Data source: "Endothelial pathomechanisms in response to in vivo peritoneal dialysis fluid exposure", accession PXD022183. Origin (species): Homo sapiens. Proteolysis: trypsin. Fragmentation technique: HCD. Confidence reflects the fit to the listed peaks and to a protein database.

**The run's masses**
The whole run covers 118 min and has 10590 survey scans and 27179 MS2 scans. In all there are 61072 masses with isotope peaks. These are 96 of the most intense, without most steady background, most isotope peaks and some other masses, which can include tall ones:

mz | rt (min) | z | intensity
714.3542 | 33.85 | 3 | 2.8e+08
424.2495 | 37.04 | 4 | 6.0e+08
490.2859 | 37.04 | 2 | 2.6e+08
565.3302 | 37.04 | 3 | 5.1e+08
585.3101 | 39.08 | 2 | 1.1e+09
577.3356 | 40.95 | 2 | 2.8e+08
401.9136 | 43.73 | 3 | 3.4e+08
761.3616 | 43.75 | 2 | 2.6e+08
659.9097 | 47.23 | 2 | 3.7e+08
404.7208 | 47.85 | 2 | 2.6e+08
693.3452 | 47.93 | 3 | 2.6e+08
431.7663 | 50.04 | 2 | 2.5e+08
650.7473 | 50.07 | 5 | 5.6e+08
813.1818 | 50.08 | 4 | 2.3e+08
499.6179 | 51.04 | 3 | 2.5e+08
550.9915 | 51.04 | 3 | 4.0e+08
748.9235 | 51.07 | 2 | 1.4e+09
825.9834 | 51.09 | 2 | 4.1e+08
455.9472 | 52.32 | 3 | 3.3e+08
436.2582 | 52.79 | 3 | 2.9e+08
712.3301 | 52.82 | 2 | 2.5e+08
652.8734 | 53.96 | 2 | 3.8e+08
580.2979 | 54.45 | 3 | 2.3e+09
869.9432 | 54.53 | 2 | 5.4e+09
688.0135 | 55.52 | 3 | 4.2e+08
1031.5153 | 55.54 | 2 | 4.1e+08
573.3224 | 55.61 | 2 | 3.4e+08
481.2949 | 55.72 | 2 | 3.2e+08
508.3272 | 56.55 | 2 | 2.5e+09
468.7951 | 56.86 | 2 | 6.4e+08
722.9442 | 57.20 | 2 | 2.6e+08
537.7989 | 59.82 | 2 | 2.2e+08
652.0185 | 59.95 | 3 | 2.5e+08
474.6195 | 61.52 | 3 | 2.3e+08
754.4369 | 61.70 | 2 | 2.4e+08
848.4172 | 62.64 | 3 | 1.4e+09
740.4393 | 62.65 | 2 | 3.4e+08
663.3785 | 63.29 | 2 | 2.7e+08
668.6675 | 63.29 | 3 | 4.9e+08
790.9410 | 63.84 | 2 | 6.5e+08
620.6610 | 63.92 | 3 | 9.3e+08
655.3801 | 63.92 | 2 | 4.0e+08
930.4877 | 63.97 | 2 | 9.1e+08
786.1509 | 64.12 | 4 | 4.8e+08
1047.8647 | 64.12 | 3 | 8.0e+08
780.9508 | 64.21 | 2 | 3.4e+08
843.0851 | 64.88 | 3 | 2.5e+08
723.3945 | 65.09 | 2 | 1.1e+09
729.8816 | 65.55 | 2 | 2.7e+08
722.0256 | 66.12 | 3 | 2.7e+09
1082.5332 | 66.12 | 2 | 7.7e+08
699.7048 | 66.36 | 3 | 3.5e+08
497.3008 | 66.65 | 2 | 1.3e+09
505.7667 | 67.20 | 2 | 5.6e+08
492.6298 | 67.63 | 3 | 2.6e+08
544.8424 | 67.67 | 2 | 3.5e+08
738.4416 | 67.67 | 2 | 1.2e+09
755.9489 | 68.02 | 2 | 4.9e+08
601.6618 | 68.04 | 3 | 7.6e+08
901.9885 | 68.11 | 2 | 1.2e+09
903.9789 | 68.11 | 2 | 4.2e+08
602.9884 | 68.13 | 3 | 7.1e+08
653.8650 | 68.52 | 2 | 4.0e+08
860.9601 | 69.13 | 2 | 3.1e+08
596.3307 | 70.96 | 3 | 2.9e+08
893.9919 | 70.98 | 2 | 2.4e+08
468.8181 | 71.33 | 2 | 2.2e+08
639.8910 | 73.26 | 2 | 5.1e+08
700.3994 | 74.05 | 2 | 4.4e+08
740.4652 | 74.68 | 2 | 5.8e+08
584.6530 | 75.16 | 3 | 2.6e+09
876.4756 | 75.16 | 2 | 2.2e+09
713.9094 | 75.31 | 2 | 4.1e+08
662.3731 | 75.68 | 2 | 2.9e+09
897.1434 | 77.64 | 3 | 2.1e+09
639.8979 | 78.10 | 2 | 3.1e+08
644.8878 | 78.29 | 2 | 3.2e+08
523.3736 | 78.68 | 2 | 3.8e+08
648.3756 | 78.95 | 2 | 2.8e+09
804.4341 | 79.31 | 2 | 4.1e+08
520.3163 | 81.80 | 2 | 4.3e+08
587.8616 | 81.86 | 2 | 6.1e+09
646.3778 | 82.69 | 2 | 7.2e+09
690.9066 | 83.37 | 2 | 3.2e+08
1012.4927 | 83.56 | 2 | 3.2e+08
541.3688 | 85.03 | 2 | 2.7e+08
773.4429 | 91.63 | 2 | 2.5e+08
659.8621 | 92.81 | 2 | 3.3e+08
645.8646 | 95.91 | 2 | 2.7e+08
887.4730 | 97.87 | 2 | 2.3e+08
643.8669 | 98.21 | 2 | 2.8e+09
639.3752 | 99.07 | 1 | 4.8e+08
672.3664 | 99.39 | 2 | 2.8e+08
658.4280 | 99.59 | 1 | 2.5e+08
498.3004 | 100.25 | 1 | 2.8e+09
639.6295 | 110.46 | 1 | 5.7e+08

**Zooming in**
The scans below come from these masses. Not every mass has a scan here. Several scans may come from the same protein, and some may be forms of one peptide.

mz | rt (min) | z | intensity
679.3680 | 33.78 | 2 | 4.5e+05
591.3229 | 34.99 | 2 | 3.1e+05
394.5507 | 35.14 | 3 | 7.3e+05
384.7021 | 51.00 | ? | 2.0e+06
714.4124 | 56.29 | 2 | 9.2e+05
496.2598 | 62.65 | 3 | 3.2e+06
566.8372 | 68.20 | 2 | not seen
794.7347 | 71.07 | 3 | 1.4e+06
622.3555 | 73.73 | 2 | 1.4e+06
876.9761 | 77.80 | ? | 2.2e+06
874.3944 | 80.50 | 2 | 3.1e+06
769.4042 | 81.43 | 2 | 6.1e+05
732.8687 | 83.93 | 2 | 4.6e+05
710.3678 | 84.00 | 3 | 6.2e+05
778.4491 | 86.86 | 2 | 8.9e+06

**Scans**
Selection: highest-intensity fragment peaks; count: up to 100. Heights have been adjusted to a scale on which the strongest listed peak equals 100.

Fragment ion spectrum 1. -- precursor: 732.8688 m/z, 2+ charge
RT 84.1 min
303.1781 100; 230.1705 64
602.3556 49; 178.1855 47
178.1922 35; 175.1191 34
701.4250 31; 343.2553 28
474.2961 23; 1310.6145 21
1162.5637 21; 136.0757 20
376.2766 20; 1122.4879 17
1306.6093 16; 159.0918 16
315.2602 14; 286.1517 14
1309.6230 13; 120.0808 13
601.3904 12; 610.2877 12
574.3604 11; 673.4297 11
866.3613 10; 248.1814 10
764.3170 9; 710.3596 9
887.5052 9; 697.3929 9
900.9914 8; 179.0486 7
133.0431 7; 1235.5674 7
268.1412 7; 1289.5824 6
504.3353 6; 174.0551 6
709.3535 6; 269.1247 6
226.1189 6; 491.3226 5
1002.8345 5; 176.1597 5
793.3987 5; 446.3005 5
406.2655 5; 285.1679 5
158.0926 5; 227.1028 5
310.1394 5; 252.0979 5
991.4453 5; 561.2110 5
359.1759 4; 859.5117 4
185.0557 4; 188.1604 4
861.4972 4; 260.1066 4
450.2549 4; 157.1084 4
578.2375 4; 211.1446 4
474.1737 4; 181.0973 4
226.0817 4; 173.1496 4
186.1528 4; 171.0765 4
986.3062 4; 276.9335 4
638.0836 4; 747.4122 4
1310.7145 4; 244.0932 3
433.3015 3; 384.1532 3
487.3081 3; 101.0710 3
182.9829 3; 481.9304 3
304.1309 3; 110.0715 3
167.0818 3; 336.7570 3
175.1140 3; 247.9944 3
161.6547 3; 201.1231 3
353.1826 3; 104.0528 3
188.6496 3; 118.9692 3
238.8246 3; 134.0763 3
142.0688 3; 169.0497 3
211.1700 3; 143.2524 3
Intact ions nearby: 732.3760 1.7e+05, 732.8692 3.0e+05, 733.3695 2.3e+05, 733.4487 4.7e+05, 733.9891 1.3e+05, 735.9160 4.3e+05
Top hit: (tmt)-LMQVWC(cam)DQR
Confidence: 0.99
From: Angiopoietin-related protein 2 (ANGPTL2, Q9UKU9)
Matched peaks:
175.1191  y1+
303.1781  y2+
578.2375  y4+
764.3170  y5+
991.4453  y7+
1122.4879  y8+
343.2553  b1+
474.2961  b2+
602.3556  b3+
701.4250  b4+
887.5052  b5+
1162.5637  b7+
157.1084  y1-H2O+
158.0926  y1-NH3+
285.1679  y2-H2O+
286.1517  y2-NH3+
561.2110  y4-NH3+
315.2602  a1+
446.3005  a2+
574.3604  a3+
673.4297  a4+
859.5117  a5+
244.0932  int(DQ)
260.1066  int(MQ)
359.1759  int(MQV)
101.0710  immonium Q
104.0528  immonium M
133.0431  immonium C(cam)
159.0918  immonium W
230.1705  intact tag

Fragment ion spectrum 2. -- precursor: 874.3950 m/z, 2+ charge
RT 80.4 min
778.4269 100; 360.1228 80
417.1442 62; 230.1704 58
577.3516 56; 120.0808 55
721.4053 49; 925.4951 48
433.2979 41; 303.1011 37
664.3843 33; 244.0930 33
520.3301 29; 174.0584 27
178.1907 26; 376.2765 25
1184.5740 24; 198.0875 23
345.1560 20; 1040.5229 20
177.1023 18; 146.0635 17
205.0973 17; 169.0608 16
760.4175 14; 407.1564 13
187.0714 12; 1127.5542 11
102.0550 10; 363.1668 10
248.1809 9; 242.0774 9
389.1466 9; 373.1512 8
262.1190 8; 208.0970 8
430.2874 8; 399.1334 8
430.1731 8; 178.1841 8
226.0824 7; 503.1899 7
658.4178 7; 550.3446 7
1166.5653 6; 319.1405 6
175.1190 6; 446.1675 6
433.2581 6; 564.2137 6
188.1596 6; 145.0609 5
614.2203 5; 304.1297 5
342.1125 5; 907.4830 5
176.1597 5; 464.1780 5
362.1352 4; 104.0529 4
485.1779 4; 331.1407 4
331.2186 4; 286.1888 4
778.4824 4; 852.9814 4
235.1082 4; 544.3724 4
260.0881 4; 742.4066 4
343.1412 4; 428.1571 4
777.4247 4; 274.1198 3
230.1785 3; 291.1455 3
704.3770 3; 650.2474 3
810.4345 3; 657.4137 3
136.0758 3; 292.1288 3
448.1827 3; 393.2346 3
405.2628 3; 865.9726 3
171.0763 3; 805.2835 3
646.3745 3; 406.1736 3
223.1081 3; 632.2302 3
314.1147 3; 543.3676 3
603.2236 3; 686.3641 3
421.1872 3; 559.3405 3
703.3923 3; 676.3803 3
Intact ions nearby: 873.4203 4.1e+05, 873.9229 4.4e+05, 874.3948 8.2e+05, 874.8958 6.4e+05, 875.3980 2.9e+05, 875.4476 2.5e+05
Top hit: (ac)-MEGGFGSDFGGSGSGK(tmt)
Confidence: 0.99
From: Mitochondrial import inner membrane translocase subunit Tim13 (TIMM13, Q9Y5L4)
Matched peaks:
376.2765  y1+
433.2979  y2+
520.3301  y3+
577.3516  y4+
664.3843  y5+
721.4053  y6+
778.4269  y7+
925.4951  y8+
1040.5229  y9+
1127.5542  y10+
1184.5740  y11+
174.0584  b1+
303.1011  b2+
360.1228  b3+
417.1442  b4+
564.2137  b5+
559.3405  y4-H2O+
646.3745  y5-H2O+
703.3923  y6-H2O+
704.3770  y6-NH3+
760.4175  y7-H2O+
907.4830  y8-H2O+
1166.5653  y11-H2O+
342.1125  b3-H2O+
399.1334  b4-H2O+
603.2236  b6-H2O+
805.2835  b8-H2O+
146.0635  a1+
389.1466  a4+
145.0609  int(GS)
169.0608  int(EG-H2O)
177.1023  int(GF-CO)
187.0714  int(EG)
205.0973  int(GF)
226.0824  int(EGG-H2O)
242.0774  int(GSD-H2O)
244.0930  int(EGG)
260.0881  int(GSD)
262.1190  int(GGF)
274.1198  int(FGS-H2O)
292.1288  int(FGS)
319.1405  int(GGFG)
407.1564  int(FGSD)
102.0550  immonium E
104.0529  immonium M
120.0808  immonium F
230.1704  intact tag

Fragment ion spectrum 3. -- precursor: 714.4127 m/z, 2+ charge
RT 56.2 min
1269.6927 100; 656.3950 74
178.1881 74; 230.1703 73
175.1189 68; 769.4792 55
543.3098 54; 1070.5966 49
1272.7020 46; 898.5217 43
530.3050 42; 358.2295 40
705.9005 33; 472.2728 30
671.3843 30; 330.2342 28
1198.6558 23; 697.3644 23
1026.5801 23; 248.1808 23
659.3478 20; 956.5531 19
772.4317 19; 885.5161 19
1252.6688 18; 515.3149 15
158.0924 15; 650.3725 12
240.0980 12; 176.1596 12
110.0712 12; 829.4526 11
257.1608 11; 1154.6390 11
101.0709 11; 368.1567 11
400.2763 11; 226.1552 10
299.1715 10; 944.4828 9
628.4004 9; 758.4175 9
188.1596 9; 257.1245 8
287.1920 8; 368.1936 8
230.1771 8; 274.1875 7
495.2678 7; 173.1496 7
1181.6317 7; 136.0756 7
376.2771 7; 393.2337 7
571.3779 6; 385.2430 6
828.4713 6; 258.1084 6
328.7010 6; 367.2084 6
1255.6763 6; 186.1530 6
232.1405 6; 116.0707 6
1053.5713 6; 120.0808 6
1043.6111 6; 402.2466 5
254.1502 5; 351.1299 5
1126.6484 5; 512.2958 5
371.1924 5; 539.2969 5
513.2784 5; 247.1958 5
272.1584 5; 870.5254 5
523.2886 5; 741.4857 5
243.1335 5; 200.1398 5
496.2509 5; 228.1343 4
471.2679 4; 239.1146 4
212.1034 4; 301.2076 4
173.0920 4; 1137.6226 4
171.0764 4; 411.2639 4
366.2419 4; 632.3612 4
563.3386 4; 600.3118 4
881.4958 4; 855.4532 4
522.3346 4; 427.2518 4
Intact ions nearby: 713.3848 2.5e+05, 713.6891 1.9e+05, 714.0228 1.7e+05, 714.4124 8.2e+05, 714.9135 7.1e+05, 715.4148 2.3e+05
Top hit: (tmt)-QNALLEQQVR
Confidence: 0.99
From: Protein max (MAX, P61244)
Matched peaks:
175.1189  y1+
274.1875  y2+
402.2466  y3+
530.3050  y4+
659.3478  y5+
772.4317  y6+
885.5161  y7+
956.5531  y8+
1070.5966  y9+
358.2295  b1+
472.2728  b2+
543.3098  b3+
656.3950  b4+
769.4792  b5+
898.5217  b6+
1026.5801  b7+
1154.6390  b8+
158.0924  y1-NH3+
257.1608  y2-NH3+
512.2958  y4-H2O+
513.2784  y4-NH3+
1053.5713  y9-NH3+
881.4958  b6-NH3+
1137.6226  b8-NH3+
330.2342  a1+
515.3149  a3+
628.4004  a4+
741.4857  a5+
870.5254  a6+
1126.6484  a8+
705.9005  prec-NH3++
200.1398  int(QV-CO)
228.1343  int(QV)
240.0980  int(EQ-H2O)
243.1335  int(LE)
257.1245  int(QQ)
258.1084  int(EQ)
299.1715  int(NAL)
371.1924  int(LEQ)
101.0709  immonium Q
230.1703  intact tag

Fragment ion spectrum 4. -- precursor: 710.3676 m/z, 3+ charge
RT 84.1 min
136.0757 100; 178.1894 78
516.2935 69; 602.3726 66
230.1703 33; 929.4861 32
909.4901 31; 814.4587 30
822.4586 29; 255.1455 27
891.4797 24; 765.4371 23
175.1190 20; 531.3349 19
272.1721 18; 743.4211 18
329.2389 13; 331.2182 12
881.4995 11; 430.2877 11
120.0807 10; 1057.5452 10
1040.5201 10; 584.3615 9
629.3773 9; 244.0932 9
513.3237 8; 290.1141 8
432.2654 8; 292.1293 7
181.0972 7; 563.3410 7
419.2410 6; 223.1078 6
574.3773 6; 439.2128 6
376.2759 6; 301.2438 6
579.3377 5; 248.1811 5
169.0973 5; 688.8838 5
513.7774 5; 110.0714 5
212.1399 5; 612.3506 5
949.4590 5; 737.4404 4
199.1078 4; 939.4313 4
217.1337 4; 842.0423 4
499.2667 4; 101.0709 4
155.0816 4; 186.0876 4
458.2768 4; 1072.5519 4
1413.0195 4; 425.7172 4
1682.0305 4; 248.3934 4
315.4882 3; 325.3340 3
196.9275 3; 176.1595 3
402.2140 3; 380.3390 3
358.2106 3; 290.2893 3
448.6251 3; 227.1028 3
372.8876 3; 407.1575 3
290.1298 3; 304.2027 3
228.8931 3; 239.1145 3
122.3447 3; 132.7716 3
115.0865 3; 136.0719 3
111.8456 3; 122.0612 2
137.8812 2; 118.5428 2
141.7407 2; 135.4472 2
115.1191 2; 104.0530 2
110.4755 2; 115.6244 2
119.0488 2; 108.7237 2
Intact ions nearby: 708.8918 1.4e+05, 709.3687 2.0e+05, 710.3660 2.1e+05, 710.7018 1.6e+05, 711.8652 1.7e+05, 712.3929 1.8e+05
Top hit: (tmt)-VTTAYGSYQDANIPFPR
Confidence: 0.99
From: GATOR2 complex protein WDR59 (WDR59, Q6PJI9)
Matched peaks:
175.1190  y1+
272.1721  y2+
419.2410  y3+
516.2935  y4+
629.3773  y5+
743.4211  y6+
814.4587  y7+
929.4861  y8+
1057.5452  y9+
329.2389  b1+
430.2877  b2+
531.3349  b3+
602.3726  b4+
765.4371  b5+
822.4586  b6+
909.4901  b7+
1072.5519  b8+
255.1455  y2-NH3+
402.2140  y3-NH3+
499.2667  y4-NH3+
612.3506  y5-NH3+
1040.5201  y9-NH3+
513.3237  b3-H2O+
584.3615  b4-H2O+
891.4797  b7-H2O+
301.2438  a1+
574.3773  a4+
737.4404  a5+
881.4995  a7+
186.0876  int(AN)
244.0932  int(QD)
292.1293  int(YQ)
358.2106  int(IPF)
407.1575  int(YQD)
101.0709  immonium Q
120.0807  immonium F
136.0757  immonium Y
230.1703  intact tag

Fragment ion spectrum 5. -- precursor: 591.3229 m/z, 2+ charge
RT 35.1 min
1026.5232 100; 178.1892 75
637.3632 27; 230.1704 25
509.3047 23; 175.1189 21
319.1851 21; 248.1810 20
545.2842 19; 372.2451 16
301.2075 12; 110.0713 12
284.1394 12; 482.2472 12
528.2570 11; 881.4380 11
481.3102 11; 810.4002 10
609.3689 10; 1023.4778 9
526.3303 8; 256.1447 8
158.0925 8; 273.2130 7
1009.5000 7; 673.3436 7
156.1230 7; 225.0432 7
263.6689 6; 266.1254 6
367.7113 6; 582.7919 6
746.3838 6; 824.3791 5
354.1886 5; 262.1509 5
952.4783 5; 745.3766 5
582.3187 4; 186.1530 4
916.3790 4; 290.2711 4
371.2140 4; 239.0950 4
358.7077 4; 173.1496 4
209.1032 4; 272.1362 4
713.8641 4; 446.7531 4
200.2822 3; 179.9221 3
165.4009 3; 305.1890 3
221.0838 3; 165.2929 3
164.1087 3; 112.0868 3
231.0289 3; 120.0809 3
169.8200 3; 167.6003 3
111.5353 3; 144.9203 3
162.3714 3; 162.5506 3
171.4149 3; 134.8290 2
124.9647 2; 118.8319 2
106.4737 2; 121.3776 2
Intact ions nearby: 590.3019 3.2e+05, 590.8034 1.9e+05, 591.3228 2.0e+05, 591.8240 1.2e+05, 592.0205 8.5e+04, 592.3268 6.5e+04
Top hit: (tmt)-AAHQPWSR
Confidence: 0.99
From: Bone marrow proteoglycan (PRG2, P13727)
Matched peaks:
175.1189  y1+
262.1509  y2+
545.2842  y4+
673.3436  y5+
810.4002  y6+
881.4380  y7+
301.2075  b1+
372.2451  b2+
509.3047  b3+
637.3632  b4+
319.1851  b4++
367.7113  b5++
158.0925  y1-NH3+
528.2570  y4-NH3+
358.7077  b5-H2O++
273.2130  a1+
481.3102  a3+
609.3689  a4+
582.3187  prec-H2O++
110.0713  immonium H
112.0868  immonium R-NH3
230.1704  intact tag

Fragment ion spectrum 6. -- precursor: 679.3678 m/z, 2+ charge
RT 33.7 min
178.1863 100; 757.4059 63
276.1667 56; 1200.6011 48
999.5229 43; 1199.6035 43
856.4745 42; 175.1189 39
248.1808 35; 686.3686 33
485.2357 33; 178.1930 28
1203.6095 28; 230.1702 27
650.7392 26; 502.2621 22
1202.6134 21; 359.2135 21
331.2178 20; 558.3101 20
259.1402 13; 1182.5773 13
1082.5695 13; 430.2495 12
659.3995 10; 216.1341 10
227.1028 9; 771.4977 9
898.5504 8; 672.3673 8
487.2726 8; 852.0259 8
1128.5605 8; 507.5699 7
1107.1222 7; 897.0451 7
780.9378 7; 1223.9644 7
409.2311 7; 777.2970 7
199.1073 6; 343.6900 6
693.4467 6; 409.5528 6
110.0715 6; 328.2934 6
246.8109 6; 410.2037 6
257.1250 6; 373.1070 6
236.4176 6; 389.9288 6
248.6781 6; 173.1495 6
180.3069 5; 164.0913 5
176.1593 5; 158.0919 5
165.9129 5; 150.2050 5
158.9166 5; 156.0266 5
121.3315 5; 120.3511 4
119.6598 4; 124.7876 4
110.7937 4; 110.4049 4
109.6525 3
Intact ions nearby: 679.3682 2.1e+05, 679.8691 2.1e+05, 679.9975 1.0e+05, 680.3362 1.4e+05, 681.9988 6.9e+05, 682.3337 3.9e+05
Top hit: (tmt)-EAGAQAVPETR
Confidence: 0.99
From: KN motif and ankyrin repeat domain-containing protein 3 (KANK3, Q6NY19)
Matched peaks:
175.1189  y1+
276.1667  y2+
502.2621  y4+
672.3673  y6+
999.5229  y10+
359.2135  b1+
430.2495  b2+
487.2726  b3+
558.3101  b4+
686.3686  b5+
757.4059  b6+
856.4745  b7+
1082.5695  b9+
158.0919  y1-NH3+
259.1402  y2-NH3+
485.2357  y4-NH3+
331.2178  a1+
199.1073  int(PE-CO)
227.1028  int(PE)
257.1250  int(GAQ)
230.1702  intact tag

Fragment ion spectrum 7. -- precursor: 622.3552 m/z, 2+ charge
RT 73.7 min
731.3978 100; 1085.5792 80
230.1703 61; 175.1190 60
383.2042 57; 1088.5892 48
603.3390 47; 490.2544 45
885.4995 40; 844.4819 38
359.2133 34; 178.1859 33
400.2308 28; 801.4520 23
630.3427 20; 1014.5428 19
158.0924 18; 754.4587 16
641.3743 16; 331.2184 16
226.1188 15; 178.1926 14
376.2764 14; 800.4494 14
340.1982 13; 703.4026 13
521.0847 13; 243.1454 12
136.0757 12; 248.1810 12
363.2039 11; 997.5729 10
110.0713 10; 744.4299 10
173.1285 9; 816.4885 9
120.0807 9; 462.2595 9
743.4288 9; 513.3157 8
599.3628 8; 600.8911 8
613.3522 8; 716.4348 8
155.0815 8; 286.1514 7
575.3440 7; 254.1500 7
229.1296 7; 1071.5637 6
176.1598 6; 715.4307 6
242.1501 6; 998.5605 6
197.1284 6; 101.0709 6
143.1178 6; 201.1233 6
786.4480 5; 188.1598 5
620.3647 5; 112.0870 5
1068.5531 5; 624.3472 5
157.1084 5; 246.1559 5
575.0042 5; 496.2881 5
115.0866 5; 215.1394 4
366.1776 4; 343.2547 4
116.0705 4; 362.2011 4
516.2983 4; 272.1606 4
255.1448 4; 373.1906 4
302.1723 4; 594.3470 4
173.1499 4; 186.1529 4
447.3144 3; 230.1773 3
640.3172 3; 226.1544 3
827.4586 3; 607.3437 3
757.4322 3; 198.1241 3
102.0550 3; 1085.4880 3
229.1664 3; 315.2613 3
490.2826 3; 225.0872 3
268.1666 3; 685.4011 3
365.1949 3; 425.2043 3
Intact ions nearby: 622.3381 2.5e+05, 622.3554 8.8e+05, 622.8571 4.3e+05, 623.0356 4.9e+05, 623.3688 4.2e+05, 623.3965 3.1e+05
Top hit: (tmt)-EMIQLPGAR
Confidence: 0.99
From: NADPH:adrenodoxin oxidoreductase, mitochondrial (FDXR, P22570)
Matched peaks:
175.1190  y1+
246.1559  y2+
400.2308  y4+
513.3157  y5+
641.3743  y6+
754.4587  y7+
885.4995  y8+
359.2133  b1+
490.2544  b2+
603.3390  b3+
731.3978  b4+
844.4819  b5+
998.5605  b7+
157.1084  y1-H2O+
158.0924  y1-NH3+
229.1296  y2-NH3+
286.1514  y3-NH3+
383.2042  y4-NH3+
496.2881  y5-NH3+
624.3472  y6-NH3+
827.4586  b5-NH3+
331.2184  a1+
462.2595  a2+
575.3440  a3+
703.4026  a4+
816.4885  a5+
613.3522  prec-H2O++
155.0815  int(PG)
226.1188  int(PGA)
242.1501  int(IQ)
268.1666  int(LPG)
373.1906  int(MIQ)
101.0709  immonium Q
102.0550  immonium E
112.0870  immonium R-NH3
230.1703  intact tag

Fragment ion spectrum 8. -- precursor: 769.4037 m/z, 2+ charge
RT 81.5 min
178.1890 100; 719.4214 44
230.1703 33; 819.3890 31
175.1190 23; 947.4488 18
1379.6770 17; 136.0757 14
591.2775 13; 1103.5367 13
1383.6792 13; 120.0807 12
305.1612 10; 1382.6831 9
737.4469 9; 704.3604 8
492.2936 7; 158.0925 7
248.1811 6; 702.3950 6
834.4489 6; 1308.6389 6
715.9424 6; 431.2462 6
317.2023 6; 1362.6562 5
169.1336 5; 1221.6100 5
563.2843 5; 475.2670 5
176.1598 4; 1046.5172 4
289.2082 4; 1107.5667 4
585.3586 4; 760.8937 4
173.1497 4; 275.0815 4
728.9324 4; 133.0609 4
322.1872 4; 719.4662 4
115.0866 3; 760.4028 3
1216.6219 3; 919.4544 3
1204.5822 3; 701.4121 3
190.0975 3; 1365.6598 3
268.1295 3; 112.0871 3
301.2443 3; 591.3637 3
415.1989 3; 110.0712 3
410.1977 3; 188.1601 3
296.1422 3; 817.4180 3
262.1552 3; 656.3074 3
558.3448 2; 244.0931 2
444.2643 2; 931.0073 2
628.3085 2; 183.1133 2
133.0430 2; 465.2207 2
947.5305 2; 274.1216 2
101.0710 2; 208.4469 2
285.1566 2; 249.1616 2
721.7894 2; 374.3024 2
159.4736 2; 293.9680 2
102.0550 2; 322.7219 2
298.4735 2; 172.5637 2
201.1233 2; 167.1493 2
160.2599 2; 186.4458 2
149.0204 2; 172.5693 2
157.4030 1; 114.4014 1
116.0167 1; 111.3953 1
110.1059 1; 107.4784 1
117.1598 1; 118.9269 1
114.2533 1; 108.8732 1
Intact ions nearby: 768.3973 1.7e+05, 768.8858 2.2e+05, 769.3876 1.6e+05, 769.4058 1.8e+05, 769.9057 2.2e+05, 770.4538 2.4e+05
Top hit: (tmt)-SNC(cam)LDQVGLFR
Confidence: 0.99
From: StAR-related lipid transfer protein 13 (STARD13, Q9Y3M8)
Matched peaks:
175.1190  y1+
322.1872  y2+
492.2936  y4+
591.3637  y5+
719.4214  y6+
834.4489  y7+
947.5305  y8+
1107.5667  y9+
1221.6100  y10+
317.2023  b1+
431.2462  b2+
591.2775  b3+
704.3604  b4+
819.3890  b5+
947.4488  b6+
1046.5172  b7+
1103.5367  b8+
1216.6219  b9+
158.0925  y1-NH3+
305.1612  y2-NH3+
475.2670  y4-NH3+
702.3950  y6-NH3+
817.4180  y7-NH3+
1204.5822  y10-NH3+
289.2082  a1+
563.2843  a3+
919.4544  a6+
760.4028  prec-H2O++
760.8937  prec-NH3++
244.0931  int(DQ)
274.1216  int(C(cam)L)
275.0815  int(NC(cam))
285.1566  int(QVG)
101.0710  immonium Q
112.0871  immonium R-NH3
120.0807  immonium F
133.0430  immonium C(cam)
230.1703  intact tag

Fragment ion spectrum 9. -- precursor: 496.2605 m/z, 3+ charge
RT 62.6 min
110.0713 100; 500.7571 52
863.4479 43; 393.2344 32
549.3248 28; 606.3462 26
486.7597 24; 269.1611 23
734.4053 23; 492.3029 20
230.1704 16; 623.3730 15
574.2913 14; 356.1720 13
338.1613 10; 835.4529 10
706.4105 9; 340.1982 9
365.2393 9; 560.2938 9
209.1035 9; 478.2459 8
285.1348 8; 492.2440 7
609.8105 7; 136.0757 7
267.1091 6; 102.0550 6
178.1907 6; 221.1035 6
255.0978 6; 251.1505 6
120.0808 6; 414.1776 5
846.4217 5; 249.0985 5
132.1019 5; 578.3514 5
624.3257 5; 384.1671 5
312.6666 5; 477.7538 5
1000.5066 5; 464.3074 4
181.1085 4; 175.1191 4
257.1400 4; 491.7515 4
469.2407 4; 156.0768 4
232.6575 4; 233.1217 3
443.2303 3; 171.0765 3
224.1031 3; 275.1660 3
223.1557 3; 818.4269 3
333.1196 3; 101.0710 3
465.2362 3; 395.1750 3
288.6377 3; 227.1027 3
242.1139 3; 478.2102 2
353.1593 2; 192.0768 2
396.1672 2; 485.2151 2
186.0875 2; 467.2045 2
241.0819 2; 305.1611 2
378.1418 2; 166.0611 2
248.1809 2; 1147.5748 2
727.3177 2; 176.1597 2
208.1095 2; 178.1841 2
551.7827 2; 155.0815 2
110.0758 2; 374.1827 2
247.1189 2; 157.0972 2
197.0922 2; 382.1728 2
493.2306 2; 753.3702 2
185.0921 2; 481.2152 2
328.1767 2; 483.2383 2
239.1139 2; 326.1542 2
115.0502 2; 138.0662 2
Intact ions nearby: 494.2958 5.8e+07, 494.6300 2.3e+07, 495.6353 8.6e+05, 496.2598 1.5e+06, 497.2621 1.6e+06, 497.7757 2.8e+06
Top hit: (tmt)-YVGGQEHFAHL
Confidence: 0.99
From: Alpha-1-acid glycoprotein 1 (ORM1, P02763)
Matched peaks:
132.1019  y1+
269.1611  y2+
340.1982  y3+
624.3257  y5+
312.6666  y5++
753.3702  y6+
393.2344  b1+
492.3029  b2+
549.3248  b3+
606.3462  b4+
734.4053  b5+
863.4479  b6+
1000.5066  b7+
500.7571  b7++
1147.5748  b8+
574.2913  b8++
609.8105  b9++
251.1505  y2-H2O+
846.4217  b6-NH3+
491.7515  b7-H2O++
492.2440  b7-NH3++
365.2393  a1+
464.3074  a2+
578.3514  a4+
706.4105  a5+
835.4529  a6+
115.0502  int(GG)
157.0972  int(VG)
181.1085  int(AH-CO)
186.0875  int(GQ)
209.1035  int(AH)
239.1139  int(EH-CO)
249.0985  int(EH-H2O)
257.1400  int(HF-CO)
267.1091  int(EH)
285.1348  int(HF)
356.1720  int(HFA)
396.1672  int(EHF-H2O)
414.1776  int(EHF)
485.2151  int(EHFA)
493.2306  int(HFAH)
101.0710  immonium Q
102.0550  immonium E
110.0713  immonium H
120.0808  immonium F
136.0757  immonium Y
230.1704  intact tag

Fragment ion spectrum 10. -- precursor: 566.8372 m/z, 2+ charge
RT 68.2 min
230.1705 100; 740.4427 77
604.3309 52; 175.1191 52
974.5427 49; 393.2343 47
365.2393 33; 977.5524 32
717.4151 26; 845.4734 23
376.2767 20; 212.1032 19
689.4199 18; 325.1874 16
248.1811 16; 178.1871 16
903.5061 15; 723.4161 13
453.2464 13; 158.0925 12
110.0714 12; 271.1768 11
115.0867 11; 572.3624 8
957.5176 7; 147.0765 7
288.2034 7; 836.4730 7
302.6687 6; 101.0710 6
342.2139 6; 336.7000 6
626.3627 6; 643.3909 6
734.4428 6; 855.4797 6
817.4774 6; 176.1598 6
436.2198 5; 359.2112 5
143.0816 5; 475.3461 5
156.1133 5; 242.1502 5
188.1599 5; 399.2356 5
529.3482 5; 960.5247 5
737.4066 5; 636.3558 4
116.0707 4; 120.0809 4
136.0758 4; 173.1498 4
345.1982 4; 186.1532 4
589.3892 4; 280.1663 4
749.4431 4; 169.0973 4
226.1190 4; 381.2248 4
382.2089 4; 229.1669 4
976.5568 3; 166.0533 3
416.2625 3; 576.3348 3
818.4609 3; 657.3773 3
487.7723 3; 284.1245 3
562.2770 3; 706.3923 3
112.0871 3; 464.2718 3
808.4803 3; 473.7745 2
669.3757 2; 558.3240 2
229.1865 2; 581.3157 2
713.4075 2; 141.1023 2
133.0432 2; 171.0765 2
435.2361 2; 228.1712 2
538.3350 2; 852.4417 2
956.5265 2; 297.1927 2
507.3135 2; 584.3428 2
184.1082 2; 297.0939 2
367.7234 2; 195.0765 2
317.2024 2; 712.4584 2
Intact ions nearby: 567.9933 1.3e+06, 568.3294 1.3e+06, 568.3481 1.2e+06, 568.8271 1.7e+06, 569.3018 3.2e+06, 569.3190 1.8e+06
Top hit: (tmt)-YPNLQLR
Confidence: 0.99
From: Pumilio homolog 1 (PUM1, Q14671)
Matched peaks:
175.1191  y1+
288.2034  y2+
416.2625  y3+
529.3482  y4+
643.3909  y5+
740.4427  y6+
393.2343  b1+
604.3309  b3+
717.4151  b4+
845.4734  b5+
158.0925  y1-NH3+
271.1768  y2-NH3+
399.2356  y3-NH3+
626.3627  y5-NH3+
723.4161  y6-NH3+
365.2393  a1+
576.3348  a3+
689.4199  a4+
817.4774  a5+
558.3240  prec-NH3++
325.1874  int(PNL)
453.2464  int(PNLQ)
101.0710  immonium Q
112.0871  immonium R-NH3
136.0758  immonium Y
230.1705  intact tag

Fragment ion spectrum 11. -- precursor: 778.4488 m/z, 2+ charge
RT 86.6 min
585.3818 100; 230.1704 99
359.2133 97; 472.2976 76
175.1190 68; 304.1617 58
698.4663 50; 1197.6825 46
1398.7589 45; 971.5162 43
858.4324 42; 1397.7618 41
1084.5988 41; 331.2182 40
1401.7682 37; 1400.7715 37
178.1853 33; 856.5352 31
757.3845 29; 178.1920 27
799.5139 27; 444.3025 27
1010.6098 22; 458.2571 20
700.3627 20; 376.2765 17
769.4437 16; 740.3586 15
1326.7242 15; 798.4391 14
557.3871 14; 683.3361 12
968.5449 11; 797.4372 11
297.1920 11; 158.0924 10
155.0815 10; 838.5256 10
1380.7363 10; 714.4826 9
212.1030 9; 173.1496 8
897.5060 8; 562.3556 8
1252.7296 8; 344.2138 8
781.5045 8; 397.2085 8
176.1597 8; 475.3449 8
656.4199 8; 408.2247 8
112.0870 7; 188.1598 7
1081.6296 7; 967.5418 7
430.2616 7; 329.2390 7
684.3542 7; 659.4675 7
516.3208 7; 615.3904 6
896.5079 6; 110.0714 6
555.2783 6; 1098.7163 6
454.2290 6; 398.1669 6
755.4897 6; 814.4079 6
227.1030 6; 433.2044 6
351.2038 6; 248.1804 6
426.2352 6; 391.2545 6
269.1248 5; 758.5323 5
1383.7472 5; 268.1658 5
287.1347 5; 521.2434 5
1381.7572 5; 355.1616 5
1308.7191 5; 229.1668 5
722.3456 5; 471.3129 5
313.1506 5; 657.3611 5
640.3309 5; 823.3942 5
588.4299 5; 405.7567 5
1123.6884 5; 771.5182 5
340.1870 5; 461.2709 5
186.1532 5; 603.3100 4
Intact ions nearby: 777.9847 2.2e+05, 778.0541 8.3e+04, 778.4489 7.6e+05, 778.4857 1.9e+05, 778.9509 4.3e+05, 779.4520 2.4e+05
Top hit: (tmt)-ELLLTGPGLEER
Confidence: 0.99
From: Leucine-rich repeat-containing protein 47 (LRRC47, Q8N1G4)
Matched peaks:
175.1190  y1+
304.1617  y2+
433.2044  y3+
603.3100  y5+
700.3627  y6+
757.3845  y7+
858.4324  y8+
971.5162  y9+
1084.5988  y10+
1197.6825  y11+
359.2133  b1+
472.2976  b2+
585.3818  b3+
698.4663  b4+
799.5139  b5+
856.5352  b6+
1010.6098  b8+
1123.6884  b9+
1252.7296  b10+
158.0924  y1-NH3+
287.1347  y2-NH3+
683.3361  y6-NH3+
740.3586  y7-NH3+
781.5045  b5-H2O+
838.5256  b6-H2O+
331.2182  a1+
444.3025  a2+
557.3871  a3+
771.5182  a5+
769.4437  prec-H2O++
155.0815  int(GP)
212.1030  int(GPG)
268.1658  int(PGL)
313.1506  int(TGPG)
397.2085  int(PGLE)
112.0870  immonium R-NH3
230.1704  intact tag

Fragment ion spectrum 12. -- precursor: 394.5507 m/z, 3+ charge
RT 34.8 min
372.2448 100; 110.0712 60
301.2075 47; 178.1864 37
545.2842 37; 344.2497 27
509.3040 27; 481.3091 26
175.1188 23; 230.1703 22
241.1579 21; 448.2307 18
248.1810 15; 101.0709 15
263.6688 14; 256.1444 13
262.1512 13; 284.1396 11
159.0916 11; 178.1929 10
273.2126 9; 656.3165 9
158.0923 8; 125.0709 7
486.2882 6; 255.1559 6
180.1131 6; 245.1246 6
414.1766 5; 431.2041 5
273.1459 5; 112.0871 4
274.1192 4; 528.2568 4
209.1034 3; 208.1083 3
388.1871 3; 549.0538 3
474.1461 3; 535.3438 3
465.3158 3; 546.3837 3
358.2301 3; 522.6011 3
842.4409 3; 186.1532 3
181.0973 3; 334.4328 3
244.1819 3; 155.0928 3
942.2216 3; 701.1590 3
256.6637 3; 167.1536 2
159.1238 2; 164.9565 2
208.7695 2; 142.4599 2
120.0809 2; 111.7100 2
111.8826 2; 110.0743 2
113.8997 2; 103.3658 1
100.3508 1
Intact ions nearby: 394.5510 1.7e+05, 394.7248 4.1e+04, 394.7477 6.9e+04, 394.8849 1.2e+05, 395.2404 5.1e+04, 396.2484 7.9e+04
The same neutral mass as scan 5, in a different charge state and at about the same time. Recurring here: scan 5's b1+, b2+, b3+, y1+, y2+ and y4+.
Top hit: (tmt)-AAHQPWSR
Confidence: 0.99
From: Bone marrow proteoglycan (PRG2, P13727)
Matched peaks:
175.1188  y1+
262.1512  y2+
448.2307  y3+
545.2842  y4+
273.1459  y4++
301.2075  b1+
372.2448  b2+
509.3040  b3+
255.1559  b3++
158.0923  y1-NH3+
245.1246  y2-NH3+
431.2041  y3-NH3+
528.2568  y4-NH3+
656.3165  y5-NH3+
273.2126  a1+
344.2497  a2+
481.3091  a3+
209.1034  int(AH)
256.1444  int(PW-CO)
274.1192  int(WS)
284.1396  int(PW)
101.0709  immonium Q
110.0712  immonium H
112.0871  immonium R-NH3
159.0916  immonium W
230.1703  intact tag

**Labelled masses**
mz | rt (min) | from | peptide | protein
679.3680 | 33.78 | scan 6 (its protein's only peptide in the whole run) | (tmt)-EAGAQAVPETR | KANK3 (rests on one peptide)
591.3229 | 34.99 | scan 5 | (tmt)-AAHQPWSR | PRG2
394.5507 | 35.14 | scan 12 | (tmt)-AAHQPWSR | PRG2
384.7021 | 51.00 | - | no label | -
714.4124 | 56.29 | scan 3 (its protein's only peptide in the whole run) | (tmt)-QNALLEQQVR | MAX (rests on one peptide)
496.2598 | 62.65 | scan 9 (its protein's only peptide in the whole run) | (tmt)-YVGGQEHFAHL | ORM1 (rests on one peptide)
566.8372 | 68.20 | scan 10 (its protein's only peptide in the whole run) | (tmt)-YPNLQLR | PUM1 (rests on one peptide)
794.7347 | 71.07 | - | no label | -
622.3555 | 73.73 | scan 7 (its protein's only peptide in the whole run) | (tmt)-EMIQLPGAR | FDXR (rests on one peptide)
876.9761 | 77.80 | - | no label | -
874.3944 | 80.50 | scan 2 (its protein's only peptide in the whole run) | (ac)-MEGGFGSDFGGSGSGK(tmt) | TIMM13 (rests on one peptide)
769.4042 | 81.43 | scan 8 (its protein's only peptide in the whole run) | (tmt)-SNC(cam)LDQVGLFR | STARD13 (rests on one peptide)
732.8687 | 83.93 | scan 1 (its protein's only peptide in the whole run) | (tmt)-LMQVWC(cam)DQR | ANGPTL2 (rests on one peptide)
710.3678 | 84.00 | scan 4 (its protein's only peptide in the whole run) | (tmt)-VTTAYGSYQDANIPFPR | WDR59 (rests on one peptide)
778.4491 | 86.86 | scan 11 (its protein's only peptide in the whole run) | (tmt)-ELLLTGPGLEER | LRRC47 (rests on one peptide)